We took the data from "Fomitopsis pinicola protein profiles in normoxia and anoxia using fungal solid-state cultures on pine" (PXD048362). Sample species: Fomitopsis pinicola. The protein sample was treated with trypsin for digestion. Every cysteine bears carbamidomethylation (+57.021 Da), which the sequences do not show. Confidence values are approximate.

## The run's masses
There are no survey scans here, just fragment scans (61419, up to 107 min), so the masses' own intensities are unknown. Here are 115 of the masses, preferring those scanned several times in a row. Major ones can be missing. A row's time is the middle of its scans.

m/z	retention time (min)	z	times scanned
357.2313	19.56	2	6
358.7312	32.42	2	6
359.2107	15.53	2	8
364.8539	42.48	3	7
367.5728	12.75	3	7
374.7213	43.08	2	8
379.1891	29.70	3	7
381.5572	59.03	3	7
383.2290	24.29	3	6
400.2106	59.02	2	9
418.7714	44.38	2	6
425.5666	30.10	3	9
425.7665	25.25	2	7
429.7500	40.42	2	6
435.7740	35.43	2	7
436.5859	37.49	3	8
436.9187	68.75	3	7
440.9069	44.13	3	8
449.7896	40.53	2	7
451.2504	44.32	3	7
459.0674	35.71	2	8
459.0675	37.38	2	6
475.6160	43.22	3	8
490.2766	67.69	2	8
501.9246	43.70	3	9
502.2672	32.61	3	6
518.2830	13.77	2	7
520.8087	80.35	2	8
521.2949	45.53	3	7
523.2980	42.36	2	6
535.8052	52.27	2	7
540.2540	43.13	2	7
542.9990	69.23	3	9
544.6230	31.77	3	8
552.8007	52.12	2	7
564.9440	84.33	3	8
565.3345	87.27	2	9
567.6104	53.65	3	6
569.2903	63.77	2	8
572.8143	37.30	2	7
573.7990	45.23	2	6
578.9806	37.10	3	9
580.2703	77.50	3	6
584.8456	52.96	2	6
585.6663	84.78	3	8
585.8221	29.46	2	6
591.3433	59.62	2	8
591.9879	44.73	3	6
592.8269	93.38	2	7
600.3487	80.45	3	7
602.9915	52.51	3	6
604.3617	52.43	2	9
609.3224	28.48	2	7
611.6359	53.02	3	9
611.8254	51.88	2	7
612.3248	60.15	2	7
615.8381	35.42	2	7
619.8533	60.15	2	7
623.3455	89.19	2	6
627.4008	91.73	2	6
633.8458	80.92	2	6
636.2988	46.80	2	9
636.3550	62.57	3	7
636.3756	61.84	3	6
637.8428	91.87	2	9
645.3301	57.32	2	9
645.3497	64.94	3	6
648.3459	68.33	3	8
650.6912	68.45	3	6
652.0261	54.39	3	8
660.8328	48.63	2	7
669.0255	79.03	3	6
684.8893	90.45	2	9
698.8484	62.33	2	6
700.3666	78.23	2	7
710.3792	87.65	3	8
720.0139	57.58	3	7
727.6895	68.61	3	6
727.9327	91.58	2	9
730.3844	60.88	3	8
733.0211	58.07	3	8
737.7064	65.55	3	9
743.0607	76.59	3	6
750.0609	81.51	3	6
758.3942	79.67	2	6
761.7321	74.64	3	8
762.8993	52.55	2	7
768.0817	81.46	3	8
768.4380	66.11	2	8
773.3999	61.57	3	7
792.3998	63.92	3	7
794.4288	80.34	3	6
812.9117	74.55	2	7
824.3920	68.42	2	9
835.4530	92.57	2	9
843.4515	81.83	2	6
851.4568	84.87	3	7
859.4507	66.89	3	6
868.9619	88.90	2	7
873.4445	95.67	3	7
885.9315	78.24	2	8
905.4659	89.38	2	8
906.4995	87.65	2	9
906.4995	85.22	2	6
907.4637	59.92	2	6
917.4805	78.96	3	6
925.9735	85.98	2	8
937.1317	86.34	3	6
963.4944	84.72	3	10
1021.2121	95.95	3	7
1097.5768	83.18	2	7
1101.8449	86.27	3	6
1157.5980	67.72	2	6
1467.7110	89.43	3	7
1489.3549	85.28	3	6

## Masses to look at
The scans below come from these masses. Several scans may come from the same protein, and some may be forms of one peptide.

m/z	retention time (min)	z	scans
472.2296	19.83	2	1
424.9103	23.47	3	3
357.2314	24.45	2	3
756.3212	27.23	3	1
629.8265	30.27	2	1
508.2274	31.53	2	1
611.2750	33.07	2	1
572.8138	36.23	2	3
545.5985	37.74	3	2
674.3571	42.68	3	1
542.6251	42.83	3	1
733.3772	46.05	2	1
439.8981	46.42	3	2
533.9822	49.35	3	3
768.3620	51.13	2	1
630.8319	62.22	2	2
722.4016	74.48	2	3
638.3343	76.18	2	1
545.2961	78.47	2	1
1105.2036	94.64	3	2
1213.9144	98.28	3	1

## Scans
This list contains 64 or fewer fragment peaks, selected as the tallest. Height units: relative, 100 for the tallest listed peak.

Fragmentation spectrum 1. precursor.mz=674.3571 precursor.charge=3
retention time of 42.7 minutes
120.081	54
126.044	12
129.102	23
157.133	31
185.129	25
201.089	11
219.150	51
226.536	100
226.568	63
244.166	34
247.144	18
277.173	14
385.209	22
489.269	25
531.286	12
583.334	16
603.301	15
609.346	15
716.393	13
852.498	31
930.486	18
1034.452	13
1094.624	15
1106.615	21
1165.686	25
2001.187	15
Fragment ions: {"imm F": 120.081, "a2": 219.150, "y5": 489.269, "y1-H2O": 129.102, "y9": 930.486, "b2": 247.144, "y6": 603.301, "y7": 716.393}
First choice: FVEGSTQKTIDVINPSTGK
Match probability: 90%

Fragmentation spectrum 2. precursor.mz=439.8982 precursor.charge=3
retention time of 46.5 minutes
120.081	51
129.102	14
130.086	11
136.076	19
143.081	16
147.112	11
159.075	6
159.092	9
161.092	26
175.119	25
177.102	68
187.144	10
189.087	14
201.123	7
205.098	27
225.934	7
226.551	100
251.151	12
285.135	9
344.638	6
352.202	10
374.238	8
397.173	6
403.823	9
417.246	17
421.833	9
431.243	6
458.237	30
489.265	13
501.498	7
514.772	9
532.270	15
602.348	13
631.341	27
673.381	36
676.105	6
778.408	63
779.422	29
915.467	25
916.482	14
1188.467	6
Fragment ions: {"y6": 778.408, "imm F": 120.081, "y7(2+)": 458.237, "y5": 631.341, "a2": 161.092, "y7": 915.467, "y1": 175.119, "y3": 417.246, "y4": 532.270, "b2": 189.087}
First choice: TSTLHFVDIER
Match probability: 99%

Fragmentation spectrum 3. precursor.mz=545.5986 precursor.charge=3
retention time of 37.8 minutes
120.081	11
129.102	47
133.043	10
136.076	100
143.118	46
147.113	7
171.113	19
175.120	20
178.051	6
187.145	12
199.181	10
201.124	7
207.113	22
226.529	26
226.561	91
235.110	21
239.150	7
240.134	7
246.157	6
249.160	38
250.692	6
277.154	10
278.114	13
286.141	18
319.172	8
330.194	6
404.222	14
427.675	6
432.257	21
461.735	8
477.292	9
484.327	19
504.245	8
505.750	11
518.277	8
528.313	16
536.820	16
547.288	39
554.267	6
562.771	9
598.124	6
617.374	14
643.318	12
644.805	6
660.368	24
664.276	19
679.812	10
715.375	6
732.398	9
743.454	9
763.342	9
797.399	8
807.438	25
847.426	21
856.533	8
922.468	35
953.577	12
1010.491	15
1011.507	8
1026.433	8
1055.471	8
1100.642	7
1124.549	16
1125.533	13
Fragment ions: {"imm Y": 136.076, "a2": 249.160, "y8": 847.426, "y4": 432.257, "y1": 175.120, "y10": 1124.549, "y9": 1010.491, "y6": 617.374, "y9(2+)": 505.750, "y12(2+)": 679.812, "b2": 277.154, "y7": 732.398, "y10(2+)": 562.771, "y3": 319.172, "y7-NH3": 715.375}
First choice: IYAYNYDDGKLSGR
Match probability: 99%

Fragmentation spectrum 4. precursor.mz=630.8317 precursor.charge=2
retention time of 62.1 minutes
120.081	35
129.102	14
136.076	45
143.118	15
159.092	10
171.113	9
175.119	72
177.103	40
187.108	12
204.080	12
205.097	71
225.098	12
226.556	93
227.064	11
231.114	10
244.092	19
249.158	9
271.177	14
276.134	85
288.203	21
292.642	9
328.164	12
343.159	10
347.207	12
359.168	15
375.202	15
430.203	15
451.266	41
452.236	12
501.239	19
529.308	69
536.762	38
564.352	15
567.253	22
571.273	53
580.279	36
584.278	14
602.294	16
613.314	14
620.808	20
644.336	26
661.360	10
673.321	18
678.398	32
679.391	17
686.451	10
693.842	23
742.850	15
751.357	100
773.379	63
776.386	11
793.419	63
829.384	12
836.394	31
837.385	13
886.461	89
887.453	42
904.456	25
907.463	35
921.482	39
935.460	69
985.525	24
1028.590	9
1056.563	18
Fragment ions: {"y8": 886.461, "b3": 276.134, "y1": 175.119, "b2": 205.097, "y5": 529.308, "y7": 773.379, "a2": 177.103, "imm F": 120.081, "y6": 644.336, "y9": 985.525, "y2": 288.203, "y10": 1056.563, "b4": 375.202, "y2-NH3": 271.177, "a4": 347.207}
First choice: GFAVIEDGPSLR
Match probability: 99%

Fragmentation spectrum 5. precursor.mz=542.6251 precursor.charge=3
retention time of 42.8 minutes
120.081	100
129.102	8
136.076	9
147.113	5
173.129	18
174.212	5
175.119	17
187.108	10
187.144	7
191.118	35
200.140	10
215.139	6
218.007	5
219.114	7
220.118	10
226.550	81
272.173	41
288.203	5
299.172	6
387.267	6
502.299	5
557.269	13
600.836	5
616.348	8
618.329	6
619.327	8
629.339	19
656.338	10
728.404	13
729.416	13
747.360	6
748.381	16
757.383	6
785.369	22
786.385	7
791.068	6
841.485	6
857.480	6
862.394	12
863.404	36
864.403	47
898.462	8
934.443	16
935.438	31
Fragment ions: {"b7": 785.369, "y6": 629.339, "y1": 175.119, "y7": 728.404, "b5": 557.269, "b6": 656.338, "b8": 898.462, "a7": 757.383, "y8": 841.485}
First choice: RGDVEVELVSPNGVR
Match probability: 90%

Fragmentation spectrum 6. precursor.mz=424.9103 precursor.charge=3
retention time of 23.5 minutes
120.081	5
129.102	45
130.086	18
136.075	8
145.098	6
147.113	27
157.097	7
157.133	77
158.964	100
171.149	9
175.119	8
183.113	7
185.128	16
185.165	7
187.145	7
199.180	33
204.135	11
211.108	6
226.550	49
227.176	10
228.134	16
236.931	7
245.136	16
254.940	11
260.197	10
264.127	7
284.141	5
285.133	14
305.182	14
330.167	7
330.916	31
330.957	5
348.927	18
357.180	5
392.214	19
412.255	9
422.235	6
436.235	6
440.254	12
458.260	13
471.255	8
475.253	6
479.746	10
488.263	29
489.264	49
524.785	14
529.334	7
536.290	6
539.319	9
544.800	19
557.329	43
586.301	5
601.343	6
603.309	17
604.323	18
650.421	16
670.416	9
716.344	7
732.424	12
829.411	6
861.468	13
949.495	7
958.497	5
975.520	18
Fragment ions: {"y5": 489.264, "y1-H2O": 129.102, "b5": 557.329, "y1": 147.113, "y4": 392.214, "y1-NH3": 130.086, "y6": 603.309, "y5(2+)": 245.136, "y3": 305.182, "b4": 458.260, "b4-H2O": 440.254, "y2": 204.135, "b6": 670.416, "b5-H2O": 539.319, "y5-H2O": 471.255, "a5": 529.334, "TID internal": 330.167}
First choice: KTIDVINPSTGK
Match probability: 99%

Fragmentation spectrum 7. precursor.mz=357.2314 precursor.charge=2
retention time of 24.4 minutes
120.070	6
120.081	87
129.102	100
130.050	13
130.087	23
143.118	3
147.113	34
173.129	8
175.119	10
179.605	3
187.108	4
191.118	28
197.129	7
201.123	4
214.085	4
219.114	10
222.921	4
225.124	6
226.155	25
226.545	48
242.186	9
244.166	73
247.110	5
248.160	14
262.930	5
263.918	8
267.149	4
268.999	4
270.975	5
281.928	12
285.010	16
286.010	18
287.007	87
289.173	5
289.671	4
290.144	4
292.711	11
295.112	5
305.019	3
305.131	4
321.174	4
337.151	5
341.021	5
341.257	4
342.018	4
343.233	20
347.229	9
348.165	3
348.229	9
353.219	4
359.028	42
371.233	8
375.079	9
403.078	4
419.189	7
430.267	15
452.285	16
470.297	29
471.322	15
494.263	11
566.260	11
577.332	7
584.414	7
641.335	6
Fragment ions: no ion series assigned
First choice: no reliable match

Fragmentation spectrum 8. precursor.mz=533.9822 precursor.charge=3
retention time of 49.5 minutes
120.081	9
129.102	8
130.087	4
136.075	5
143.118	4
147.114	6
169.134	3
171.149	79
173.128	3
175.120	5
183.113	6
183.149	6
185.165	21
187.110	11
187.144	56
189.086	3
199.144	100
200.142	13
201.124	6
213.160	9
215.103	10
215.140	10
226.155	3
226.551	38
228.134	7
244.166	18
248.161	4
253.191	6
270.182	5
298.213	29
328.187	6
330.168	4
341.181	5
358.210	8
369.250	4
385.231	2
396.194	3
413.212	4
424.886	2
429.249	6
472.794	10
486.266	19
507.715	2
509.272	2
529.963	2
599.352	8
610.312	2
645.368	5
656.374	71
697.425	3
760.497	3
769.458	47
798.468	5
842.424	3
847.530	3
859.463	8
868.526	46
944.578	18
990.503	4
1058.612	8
Fragment ions: {"a2": 187.144, "y9": 944.578, "y9(2+)": 472.794, "b2": 215.140, "y1-H2O": 129.102, "y10": 1058.612, "y1": 147.114, "IDV internal": 328.187, "b3": 330.168, "y1-NH3": 130.087, "y2": 248.161, "y8": 847.530, "y7": 760.497}
First choice: TIDVINPSTGKLITK
Match probability: 99%
Looks chimeric with: VVVLGLGANPK/2 at m/z 533.83, with b2 199.144, y2 244.166, b3 298.213, y3 358.210, y4 429.249, y5 486.266, y6 599.352, y7 656.374, y8 769.458, y9 868.526

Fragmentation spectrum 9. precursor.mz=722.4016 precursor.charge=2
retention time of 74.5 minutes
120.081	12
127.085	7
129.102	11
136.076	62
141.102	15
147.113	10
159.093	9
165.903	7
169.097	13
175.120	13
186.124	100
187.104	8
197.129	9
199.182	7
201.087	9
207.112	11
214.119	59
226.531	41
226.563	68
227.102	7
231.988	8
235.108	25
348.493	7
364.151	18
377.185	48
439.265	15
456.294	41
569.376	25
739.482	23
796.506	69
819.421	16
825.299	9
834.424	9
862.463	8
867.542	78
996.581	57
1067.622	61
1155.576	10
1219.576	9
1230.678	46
Fragment ions: {"a2": 186.124, "y9": 867.542, "y8": 796.506, "imm Y": 136.076, "y11": 1067.622, "b2": 214.119, "y10": 996.581, "b3": 377.185, "y12": 1230.678, "y4": 456.294, "y5": 569.376, "YA internal": 235.108, "y7": 739.482, "YAE internal": 364.151, "PA-CO internal": 141.102, "y4-NH3": 439.265, "PA internal": 169.097, "y1": 175.120, "YA-CO internal": 207.112, "AE internal": 201.087}
First choice: NVYAEAGGILPALR
Match probability: 99%

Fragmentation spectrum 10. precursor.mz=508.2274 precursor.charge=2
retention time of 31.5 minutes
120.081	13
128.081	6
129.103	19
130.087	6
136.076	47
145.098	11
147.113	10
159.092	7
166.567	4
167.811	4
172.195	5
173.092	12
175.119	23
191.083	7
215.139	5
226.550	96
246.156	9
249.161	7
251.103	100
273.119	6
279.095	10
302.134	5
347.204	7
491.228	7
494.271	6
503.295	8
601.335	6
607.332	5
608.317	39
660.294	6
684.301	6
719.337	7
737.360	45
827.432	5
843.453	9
Fragment ions: {"a2": 251.103, "imm Y": 136.076, "y7": 737.360, "y6": 608.317, "y1": 175.119, "imm F": 120.081, "AT internal": 173.092, "AT-CO internal": 145.098, "b2": 279.095, "y3": 347.204, "y7-H2O": 719.337, "y4": 494.271}
First choice: DYEGGFATR
Match probability: 99%

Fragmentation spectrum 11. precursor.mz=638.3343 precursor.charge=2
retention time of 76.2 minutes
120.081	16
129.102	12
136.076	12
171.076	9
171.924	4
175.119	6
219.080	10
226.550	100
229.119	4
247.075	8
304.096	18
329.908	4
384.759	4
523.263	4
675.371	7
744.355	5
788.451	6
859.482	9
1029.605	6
Fragment ions: {"b3": 304.096, "y1-H2O": 129.102, "a2": 219.080, "y9": 859.482, "b2": 247.075, "y7": 675.371, "y8": 788.451, "y11": 1029.605}
First choice: DMGLAIDIAGATK
Match probability: 90%

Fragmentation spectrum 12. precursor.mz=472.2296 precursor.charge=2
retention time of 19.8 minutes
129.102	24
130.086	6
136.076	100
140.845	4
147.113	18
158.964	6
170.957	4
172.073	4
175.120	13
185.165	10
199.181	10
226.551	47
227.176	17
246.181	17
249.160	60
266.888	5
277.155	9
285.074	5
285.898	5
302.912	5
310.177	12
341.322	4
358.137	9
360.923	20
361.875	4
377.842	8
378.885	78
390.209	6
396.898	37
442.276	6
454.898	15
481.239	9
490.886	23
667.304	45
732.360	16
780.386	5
Fragment ions: {"imm Y": 136.076, "a2": 249.160, "y6": 667.304, "y1-H2O": 129.102, "y1": 147.113, "y2": 310.177, "ADGN internal": 358.137, "y4": 481.239, "b2": 277.155, "y1-NH3": 130.086, "y7": 780.386}
First choice: YIADGNYK
Match probability: 99%

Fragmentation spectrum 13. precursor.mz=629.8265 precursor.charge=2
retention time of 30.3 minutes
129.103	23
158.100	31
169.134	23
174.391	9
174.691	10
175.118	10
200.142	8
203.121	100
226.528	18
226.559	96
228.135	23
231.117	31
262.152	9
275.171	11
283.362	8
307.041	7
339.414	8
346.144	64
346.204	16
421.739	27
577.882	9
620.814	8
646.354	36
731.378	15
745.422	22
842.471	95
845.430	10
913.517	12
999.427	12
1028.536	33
Fragment ions: {"a2": 203.121, "y10": 842.471, "b3": 346.144, "y8": 646.354, "y12": 1028.536, "b2": 231.117, "y10(2+)": 421.739, "y1-H2O": 129.103, "GVA internal": 228.135, "y9": 745.422, "y4": 346.204, "y11": 913.517, "y3": 275.171, "parent-H2O(2+)": 620.814, "y2-H2O": 200.142}
First choice: MVDAPVSGGVAGAK
Match probability: 99%

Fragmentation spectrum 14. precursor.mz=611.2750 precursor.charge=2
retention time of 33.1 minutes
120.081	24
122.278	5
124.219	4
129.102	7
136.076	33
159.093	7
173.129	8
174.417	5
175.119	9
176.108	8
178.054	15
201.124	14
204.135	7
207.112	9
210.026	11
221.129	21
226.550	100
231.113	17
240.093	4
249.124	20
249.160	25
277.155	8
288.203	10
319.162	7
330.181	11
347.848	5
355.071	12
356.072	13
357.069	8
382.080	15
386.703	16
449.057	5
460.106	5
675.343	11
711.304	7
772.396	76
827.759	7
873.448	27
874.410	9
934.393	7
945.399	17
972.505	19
Relative to scan 3, the neutral mass is about 413.24 Da lighter. Recurring here: that scan's b2. Shifted by that mass: scan 3's y6 to 204.135 (y2 here), y7 to 319.162 (y3 here).
Fragment ions: {"imm Y": 136.076, "a2": 249.160, "y8": 945.399, "b3-H2O": 330.181, "b2": 277.155, "y1-H2O": 129.102, "y3": 319.162, "y2": 204.135}
First choice: IYAYNYDDGK
Match probability: 90%

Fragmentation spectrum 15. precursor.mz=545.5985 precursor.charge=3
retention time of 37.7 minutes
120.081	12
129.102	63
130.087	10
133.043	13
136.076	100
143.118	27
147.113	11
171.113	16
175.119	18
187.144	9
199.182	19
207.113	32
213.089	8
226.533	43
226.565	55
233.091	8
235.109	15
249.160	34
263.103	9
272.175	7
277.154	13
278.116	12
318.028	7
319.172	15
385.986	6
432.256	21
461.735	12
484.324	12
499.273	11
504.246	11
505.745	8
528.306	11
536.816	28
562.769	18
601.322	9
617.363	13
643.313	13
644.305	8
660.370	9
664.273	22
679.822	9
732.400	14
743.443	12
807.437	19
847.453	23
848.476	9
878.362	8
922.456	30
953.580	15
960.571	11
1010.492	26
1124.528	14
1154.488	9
The same precursor as scan 3 and at about the same time. The peaks in common include that scan's y4, y6, y7, y9, y9(2+), y10, y10(2+) and y12(2+).
Fragment ions: {"imm Y": 136.076, "a2": 249.160, "y9": 1010.492, "y4": 432.256, "y10(2+)": 562.769, "y1": 175.119, "y3": 319.172, "y7": 732.400, "y10": 1124.528, "y6": 617.363, "b2": 277.154, "y12(2+)": 679.822, "y11(2+)": 644.305, "y9(2+)": 505.745}
First choice: IYAYNYDDGKLSGR
Match probability: 99%

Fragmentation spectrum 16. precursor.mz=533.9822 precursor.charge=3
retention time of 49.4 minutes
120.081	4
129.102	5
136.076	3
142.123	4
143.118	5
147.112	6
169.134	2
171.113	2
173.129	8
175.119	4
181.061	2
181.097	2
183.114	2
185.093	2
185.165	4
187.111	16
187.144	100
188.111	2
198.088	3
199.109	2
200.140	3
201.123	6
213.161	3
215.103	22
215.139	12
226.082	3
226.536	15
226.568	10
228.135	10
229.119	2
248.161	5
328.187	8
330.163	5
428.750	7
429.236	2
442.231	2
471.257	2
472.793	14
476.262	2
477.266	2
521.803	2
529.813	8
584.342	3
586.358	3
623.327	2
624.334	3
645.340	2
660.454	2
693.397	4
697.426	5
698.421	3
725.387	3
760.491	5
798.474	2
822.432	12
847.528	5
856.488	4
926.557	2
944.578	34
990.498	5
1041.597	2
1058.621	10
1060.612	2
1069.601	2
Same precursor as scan 8 and at about the same time. Recurring here: scan 8's b3, y1, y2, y7, y8, y9, y9(2+) and y10.
Fragment ions: {"a2": 187.144, "y9": 944.578, "DV internal": 215.103, "y9(2+)": 472.793, "b8-H2O": 822.432, "b2": 215.139, "IN internal": 228.135, "y10": 1058.621, "IDV internal": 328.187, "y10(2+)": 529.813, "ID-CO internal": 201.123, "y1": 147.112, "y1-H2O": 129.102, "b3": 330.163, "y8": 847.528, "y7": 760.491, "y2": 248.161, "VI-CO internal": 185.165, "y13(2+)": 693.397, "y11(2+)": 586.358, "PSTGKL internal": 584.342, "IN-CO internal": 200.140, "VI internal": 213.161, "ID internal": 229.119, "b4": 429.236, "PS internal": 185.093, "DVIN internal": 442.231, "PSTGK internal": 471.257, "y9-H2O": 926.557, "y10-NH3": 1041.597}
First choice: TIDVINPSTGKLITK
Match probability: 99%

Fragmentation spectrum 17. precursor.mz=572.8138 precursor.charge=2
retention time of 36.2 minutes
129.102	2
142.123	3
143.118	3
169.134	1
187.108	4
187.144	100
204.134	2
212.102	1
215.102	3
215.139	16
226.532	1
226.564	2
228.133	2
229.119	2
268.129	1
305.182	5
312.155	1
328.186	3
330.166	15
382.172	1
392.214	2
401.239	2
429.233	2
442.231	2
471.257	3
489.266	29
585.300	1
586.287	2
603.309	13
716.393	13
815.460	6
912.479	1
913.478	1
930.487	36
Compared with scan 6, the neutral mass is about 128.10 Da lighter. Shared peaks include scan 6's y2, y3, y4, y5 and y6. Shifted by that mass: scan 6's b4 to 330.166 (b3 here), b5 to 429.233 (b4 here).
Fragment ions: {"a2": 187.144, "y9": 930.487, "y5": 489.266, "b2": 215.139, "b3": 330.166, "y6": 603.309, "y7": 716.393, "y8": 815.460, "y3": 305.182, "y2-NH3": 187.108, "DV internal": 215.102, "IDV internal": 328.186, "y5-H2O": 471.257, "IN internal": 228.133, "b4": 429.233, "y6-NH3": 586.287, "y4": 392.214, "DVIN internal": 442.231, "y2": 204.134, "a4": 401.239, "y1-H2O": 129.102, "ID internal": 229.119, "y9-H2O+i": 913.478, "y6-H2O": 585.300, "y9-H2O": 912.479, "NP internal": 212.102, "b3-H2O": 312.155}
First choice: TIDVINPSTGK
Match probability: 99%

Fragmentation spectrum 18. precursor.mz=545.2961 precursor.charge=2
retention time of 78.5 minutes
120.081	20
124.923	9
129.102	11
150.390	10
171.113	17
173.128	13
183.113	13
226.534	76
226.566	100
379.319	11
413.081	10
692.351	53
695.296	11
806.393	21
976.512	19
Fragment ions: {"y5": 692.351, "y6": 806.393, "imm F": 120.081, "y8": 976.512, "b2": 171.113}
First choice: IGLNPSRWF
Match probability: 95%

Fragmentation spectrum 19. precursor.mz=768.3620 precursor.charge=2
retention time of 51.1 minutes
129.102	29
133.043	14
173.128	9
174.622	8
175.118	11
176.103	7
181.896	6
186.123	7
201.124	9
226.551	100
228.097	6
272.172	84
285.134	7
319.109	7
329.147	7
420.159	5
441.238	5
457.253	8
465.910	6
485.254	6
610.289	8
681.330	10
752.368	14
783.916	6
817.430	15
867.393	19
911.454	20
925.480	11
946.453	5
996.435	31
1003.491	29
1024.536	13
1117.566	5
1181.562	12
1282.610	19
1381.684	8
Fragment ions: {"y2": 272.172, "y9": 1003.491, "y7": 817.430, "imm C(cam)": 133.043, "y1": 175.118, "b3": 319.109, "b4": 420.159, "y8": 946.453}
First choice: TGCTLGEGPLYDPR
Match probability: 99%

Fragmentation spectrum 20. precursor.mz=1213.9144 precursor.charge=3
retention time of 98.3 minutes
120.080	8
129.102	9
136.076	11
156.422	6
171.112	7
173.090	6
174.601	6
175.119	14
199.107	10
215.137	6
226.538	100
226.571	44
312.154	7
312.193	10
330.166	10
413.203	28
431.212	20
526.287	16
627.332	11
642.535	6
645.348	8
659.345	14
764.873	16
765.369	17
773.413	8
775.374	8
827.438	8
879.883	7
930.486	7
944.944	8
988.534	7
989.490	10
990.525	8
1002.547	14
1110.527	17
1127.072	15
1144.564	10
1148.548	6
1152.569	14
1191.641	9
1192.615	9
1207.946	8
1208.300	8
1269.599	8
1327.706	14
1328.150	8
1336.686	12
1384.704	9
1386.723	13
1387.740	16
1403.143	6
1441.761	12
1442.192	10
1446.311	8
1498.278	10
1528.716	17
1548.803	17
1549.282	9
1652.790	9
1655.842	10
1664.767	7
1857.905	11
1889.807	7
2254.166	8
Fragment ions: {"y13(2+)+i": 765.369, "y13": 1528.716, "y13(2+)": 764.873, "y1": 175.119, "imm Y": 136.076, "b3": 312.193, "y9": 1144.564, "b2": 199.107, "imm F": 120.080, "a2": 171.112, "y30(2+)": 1664.767, "y15(2+)": 879.883, "y24(2+)": 1403.143}
First choice: TPLPLGNAANDIYAEVIEDDPDTAEKDFSTVYR
Match probability: 60%

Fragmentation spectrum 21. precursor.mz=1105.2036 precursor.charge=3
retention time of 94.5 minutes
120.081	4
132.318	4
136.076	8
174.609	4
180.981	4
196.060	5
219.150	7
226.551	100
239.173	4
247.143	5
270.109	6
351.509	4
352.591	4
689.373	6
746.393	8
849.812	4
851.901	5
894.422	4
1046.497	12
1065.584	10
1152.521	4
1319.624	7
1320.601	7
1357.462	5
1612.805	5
Fragment ions: {"y10": 1046.497, "b10": 1065.584, "imm Y": 136.076, "y7": 746.393, "a2": 219.150, "y12": 1319.624, "PDG internal": 270.109, "y6": 689.373, "b15": 1612.805, "b2": 247.143, "imm F": 120.081}
First choice: VFVDPLSHGLPEGTYPDGLCIDNAGGIWSAR
Match probability: 60%

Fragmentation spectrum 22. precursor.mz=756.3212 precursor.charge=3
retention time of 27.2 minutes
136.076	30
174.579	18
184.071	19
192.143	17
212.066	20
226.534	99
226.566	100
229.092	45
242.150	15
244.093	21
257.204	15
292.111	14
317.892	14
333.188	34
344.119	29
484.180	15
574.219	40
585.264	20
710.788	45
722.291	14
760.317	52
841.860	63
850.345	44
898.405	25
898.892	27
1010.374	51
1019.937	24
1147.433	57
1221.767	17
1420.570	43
Fragment ions: {"y16(2+)": 841.860, "y11": 1147.433, "y15(2+)": 760.317, "y10": 1010.374, "y14(2+)": 710.788, "b2": 229.092, "y9": 850.345, "y14": 1420.570, "y11(2+)": 574.219, "y3": 333.188, "imm Y": 136.076, "b3": 344.119, "y17(2+)": 898.405, "y19(2+)": 1019.937, "DQ internal": 244.093, "b5": 585.264, "b2-NH3": 212.066, "QL internal": 242.150, "y7": 722.291}
First choice: NNDQLYVTTAHCGACGGDASR
Match probability: 99%

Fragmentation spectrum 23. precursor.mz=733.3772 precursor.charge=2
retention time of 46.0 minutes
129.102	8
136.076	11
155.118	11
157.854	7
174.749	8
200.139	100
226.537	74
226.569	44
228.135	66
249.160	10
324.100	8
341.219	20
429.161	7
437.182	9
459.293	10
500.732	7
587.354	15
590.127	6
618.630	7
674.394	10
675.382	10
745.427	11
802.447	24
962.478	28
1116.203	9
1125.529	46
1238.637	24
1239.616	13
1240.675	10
Fragment ions: {"a2": 200.139, "b2": 228.135, "y12": 1125.529, "y11": 962.478, "y10": 802.447, "y13": 1238.637, "b3": 341.219, "y7": 587.354, "y9": 745.427, "imm Y": 136.076, "y5": 459.293, "y8": 674.394, "YC internal": 324.100, "y1-H2O": 129.102}
First choice: NIIYCGASGAGLAAK
Match probability: 99%

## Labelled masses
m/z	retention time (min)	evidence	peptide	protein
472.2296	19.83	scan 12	YIADGNYK	PhoD-like phosphatase metallophosphatase domain-containing protein (S8DXM2)
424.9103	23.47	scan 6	KTIDVINPSTGK	Aldehyde dehydrogenase (A0A165PPI0)
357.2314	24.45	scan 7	no label	-
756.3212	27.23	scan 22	NNDQLYVTTAHCGACGGDASR	SMP-30/Gluconolactonase/LRE-like region domain-containing protein (S8EFR9)
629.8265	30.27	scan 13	MVDAPVSGGVAGAK	3-hydroxyisobutyrate dehydrogenase (S8E4X5)
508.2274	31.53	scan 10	DYEGGFATR	3-hydroxyisobutyrate dehydrogenase (S8E4X5)
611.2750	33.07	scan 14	IYAYNYDDGK	SMP-30/Gluconolactonase/LRE-like region domain-containing protein (S8EFR9)
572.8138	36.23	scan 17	TIDVINPSTGK	Aldehyde dehydrogenase (A0A165PPI0)
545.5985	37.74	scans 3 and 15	IYAYNYDDGKLSGR	SMP-30/Gluconolactonase/LRE-like region domain-containing protein (S8EFR9)
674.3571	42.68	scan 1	FVEGSTQKTIDVINPSTGK	Aldehyde dehydrogenase (A0A165PPI0)
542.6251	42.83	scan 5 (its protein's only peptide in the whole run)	RGDVEVELVSPNGVR	P/Homo B domain-containing protein (S8FEJ4) (rests on one peptide)
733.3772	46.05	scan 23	NIIYCGASGAGLAAK	3-hydroxyisobutyrate dehydrogenase (S8E4X5)
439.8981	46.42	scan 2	TSTLHFVDIER	SMP-30/Gluconolactonase/LRE-like region domain-containing protein (S8EFR9)
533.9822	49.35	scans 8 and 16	TIDVINPSTGKLITK	Aldehyde dehydrogenase (A0A165PPI0)
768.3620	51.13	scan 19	TGCTLGEGPLYDPR	SMP-30/Gluconolactonase/LRE-like region domain-containing protein (S8EFR9)
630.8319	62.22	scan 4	GFAVIEDGPSLR	SMP-30/Gluconolactonase/LRE-like region domain-containing protein (S8EFR9)
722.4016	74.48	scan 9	NVYAEAGGILPALR	3-hydroxyisobutyrate dehydrogenase (S8E4X5)
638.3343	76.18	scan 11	DMGLAIDIAGATK	3-hydroxyisobutyrate dehydrogenase (S8E4X5)
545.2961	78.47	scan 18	IGLNPSRWF	PhoD-like phosphatase metallophosphatase domain-containing protein (S8DXM2)
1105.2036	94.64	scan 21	VFVDPLSHGLPEGTYPDGLCIDNAGGIWSAR (uncertain)	SMP-30/Gluconolactonase/LRE-like region domain-containing protein (S8EFR9), if the peptide is right
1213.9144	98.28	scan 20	TPLPLGNAANDIYAEVIEDDPDTAEKDFSTVYR (uncertain)	3-hydroxyisobutyrate dehydrogenase (S8E4X5), if the peptide is right

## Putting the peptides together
- Scans 1, 6, 8, 16 and 17: 4 peptides of Aldehyde dehydrogenase (DAEQUDRAFT_751276, A0A165PPI0, Daedalea quercina). These scans cover residues 30-52 of its 499 residues.
- Scans 2, 3, 4, 14, 15, 19 and 22: 6 peptides of SMP-30/Gluconolactonase/LRE-like region domain-containing protein (FOMPIDRAFT_50998, S8EFR9, Fomitopsis schrenkii). These scans cover residues 17-41, 89-100, 184-197 and 265-285 of its 315 residues. Scan 21 may belong here too.
- Scans 9, 10, 11, 13 and 23: 5 peptides of 3-hydroxyisobutyrate dehydrogenase (FOMPIDRAFT_1163438, S8E4X5, Fomitopsis schrenkii). These scans cover residues 110-123, 160-173, 201-215, 280-288 and 293-305 of its 348 residues. Scan 20 may belong here too.
- Scans 12 and 18: 2 peptides of PhoD-like phosphatase metallophosphatase domain-containing protein (FOMPIDRAFT_1052580, S8DXM2, Fomitopsis schrenkii). These scans cover residues 632-639 and 699-707 of its 707 residues.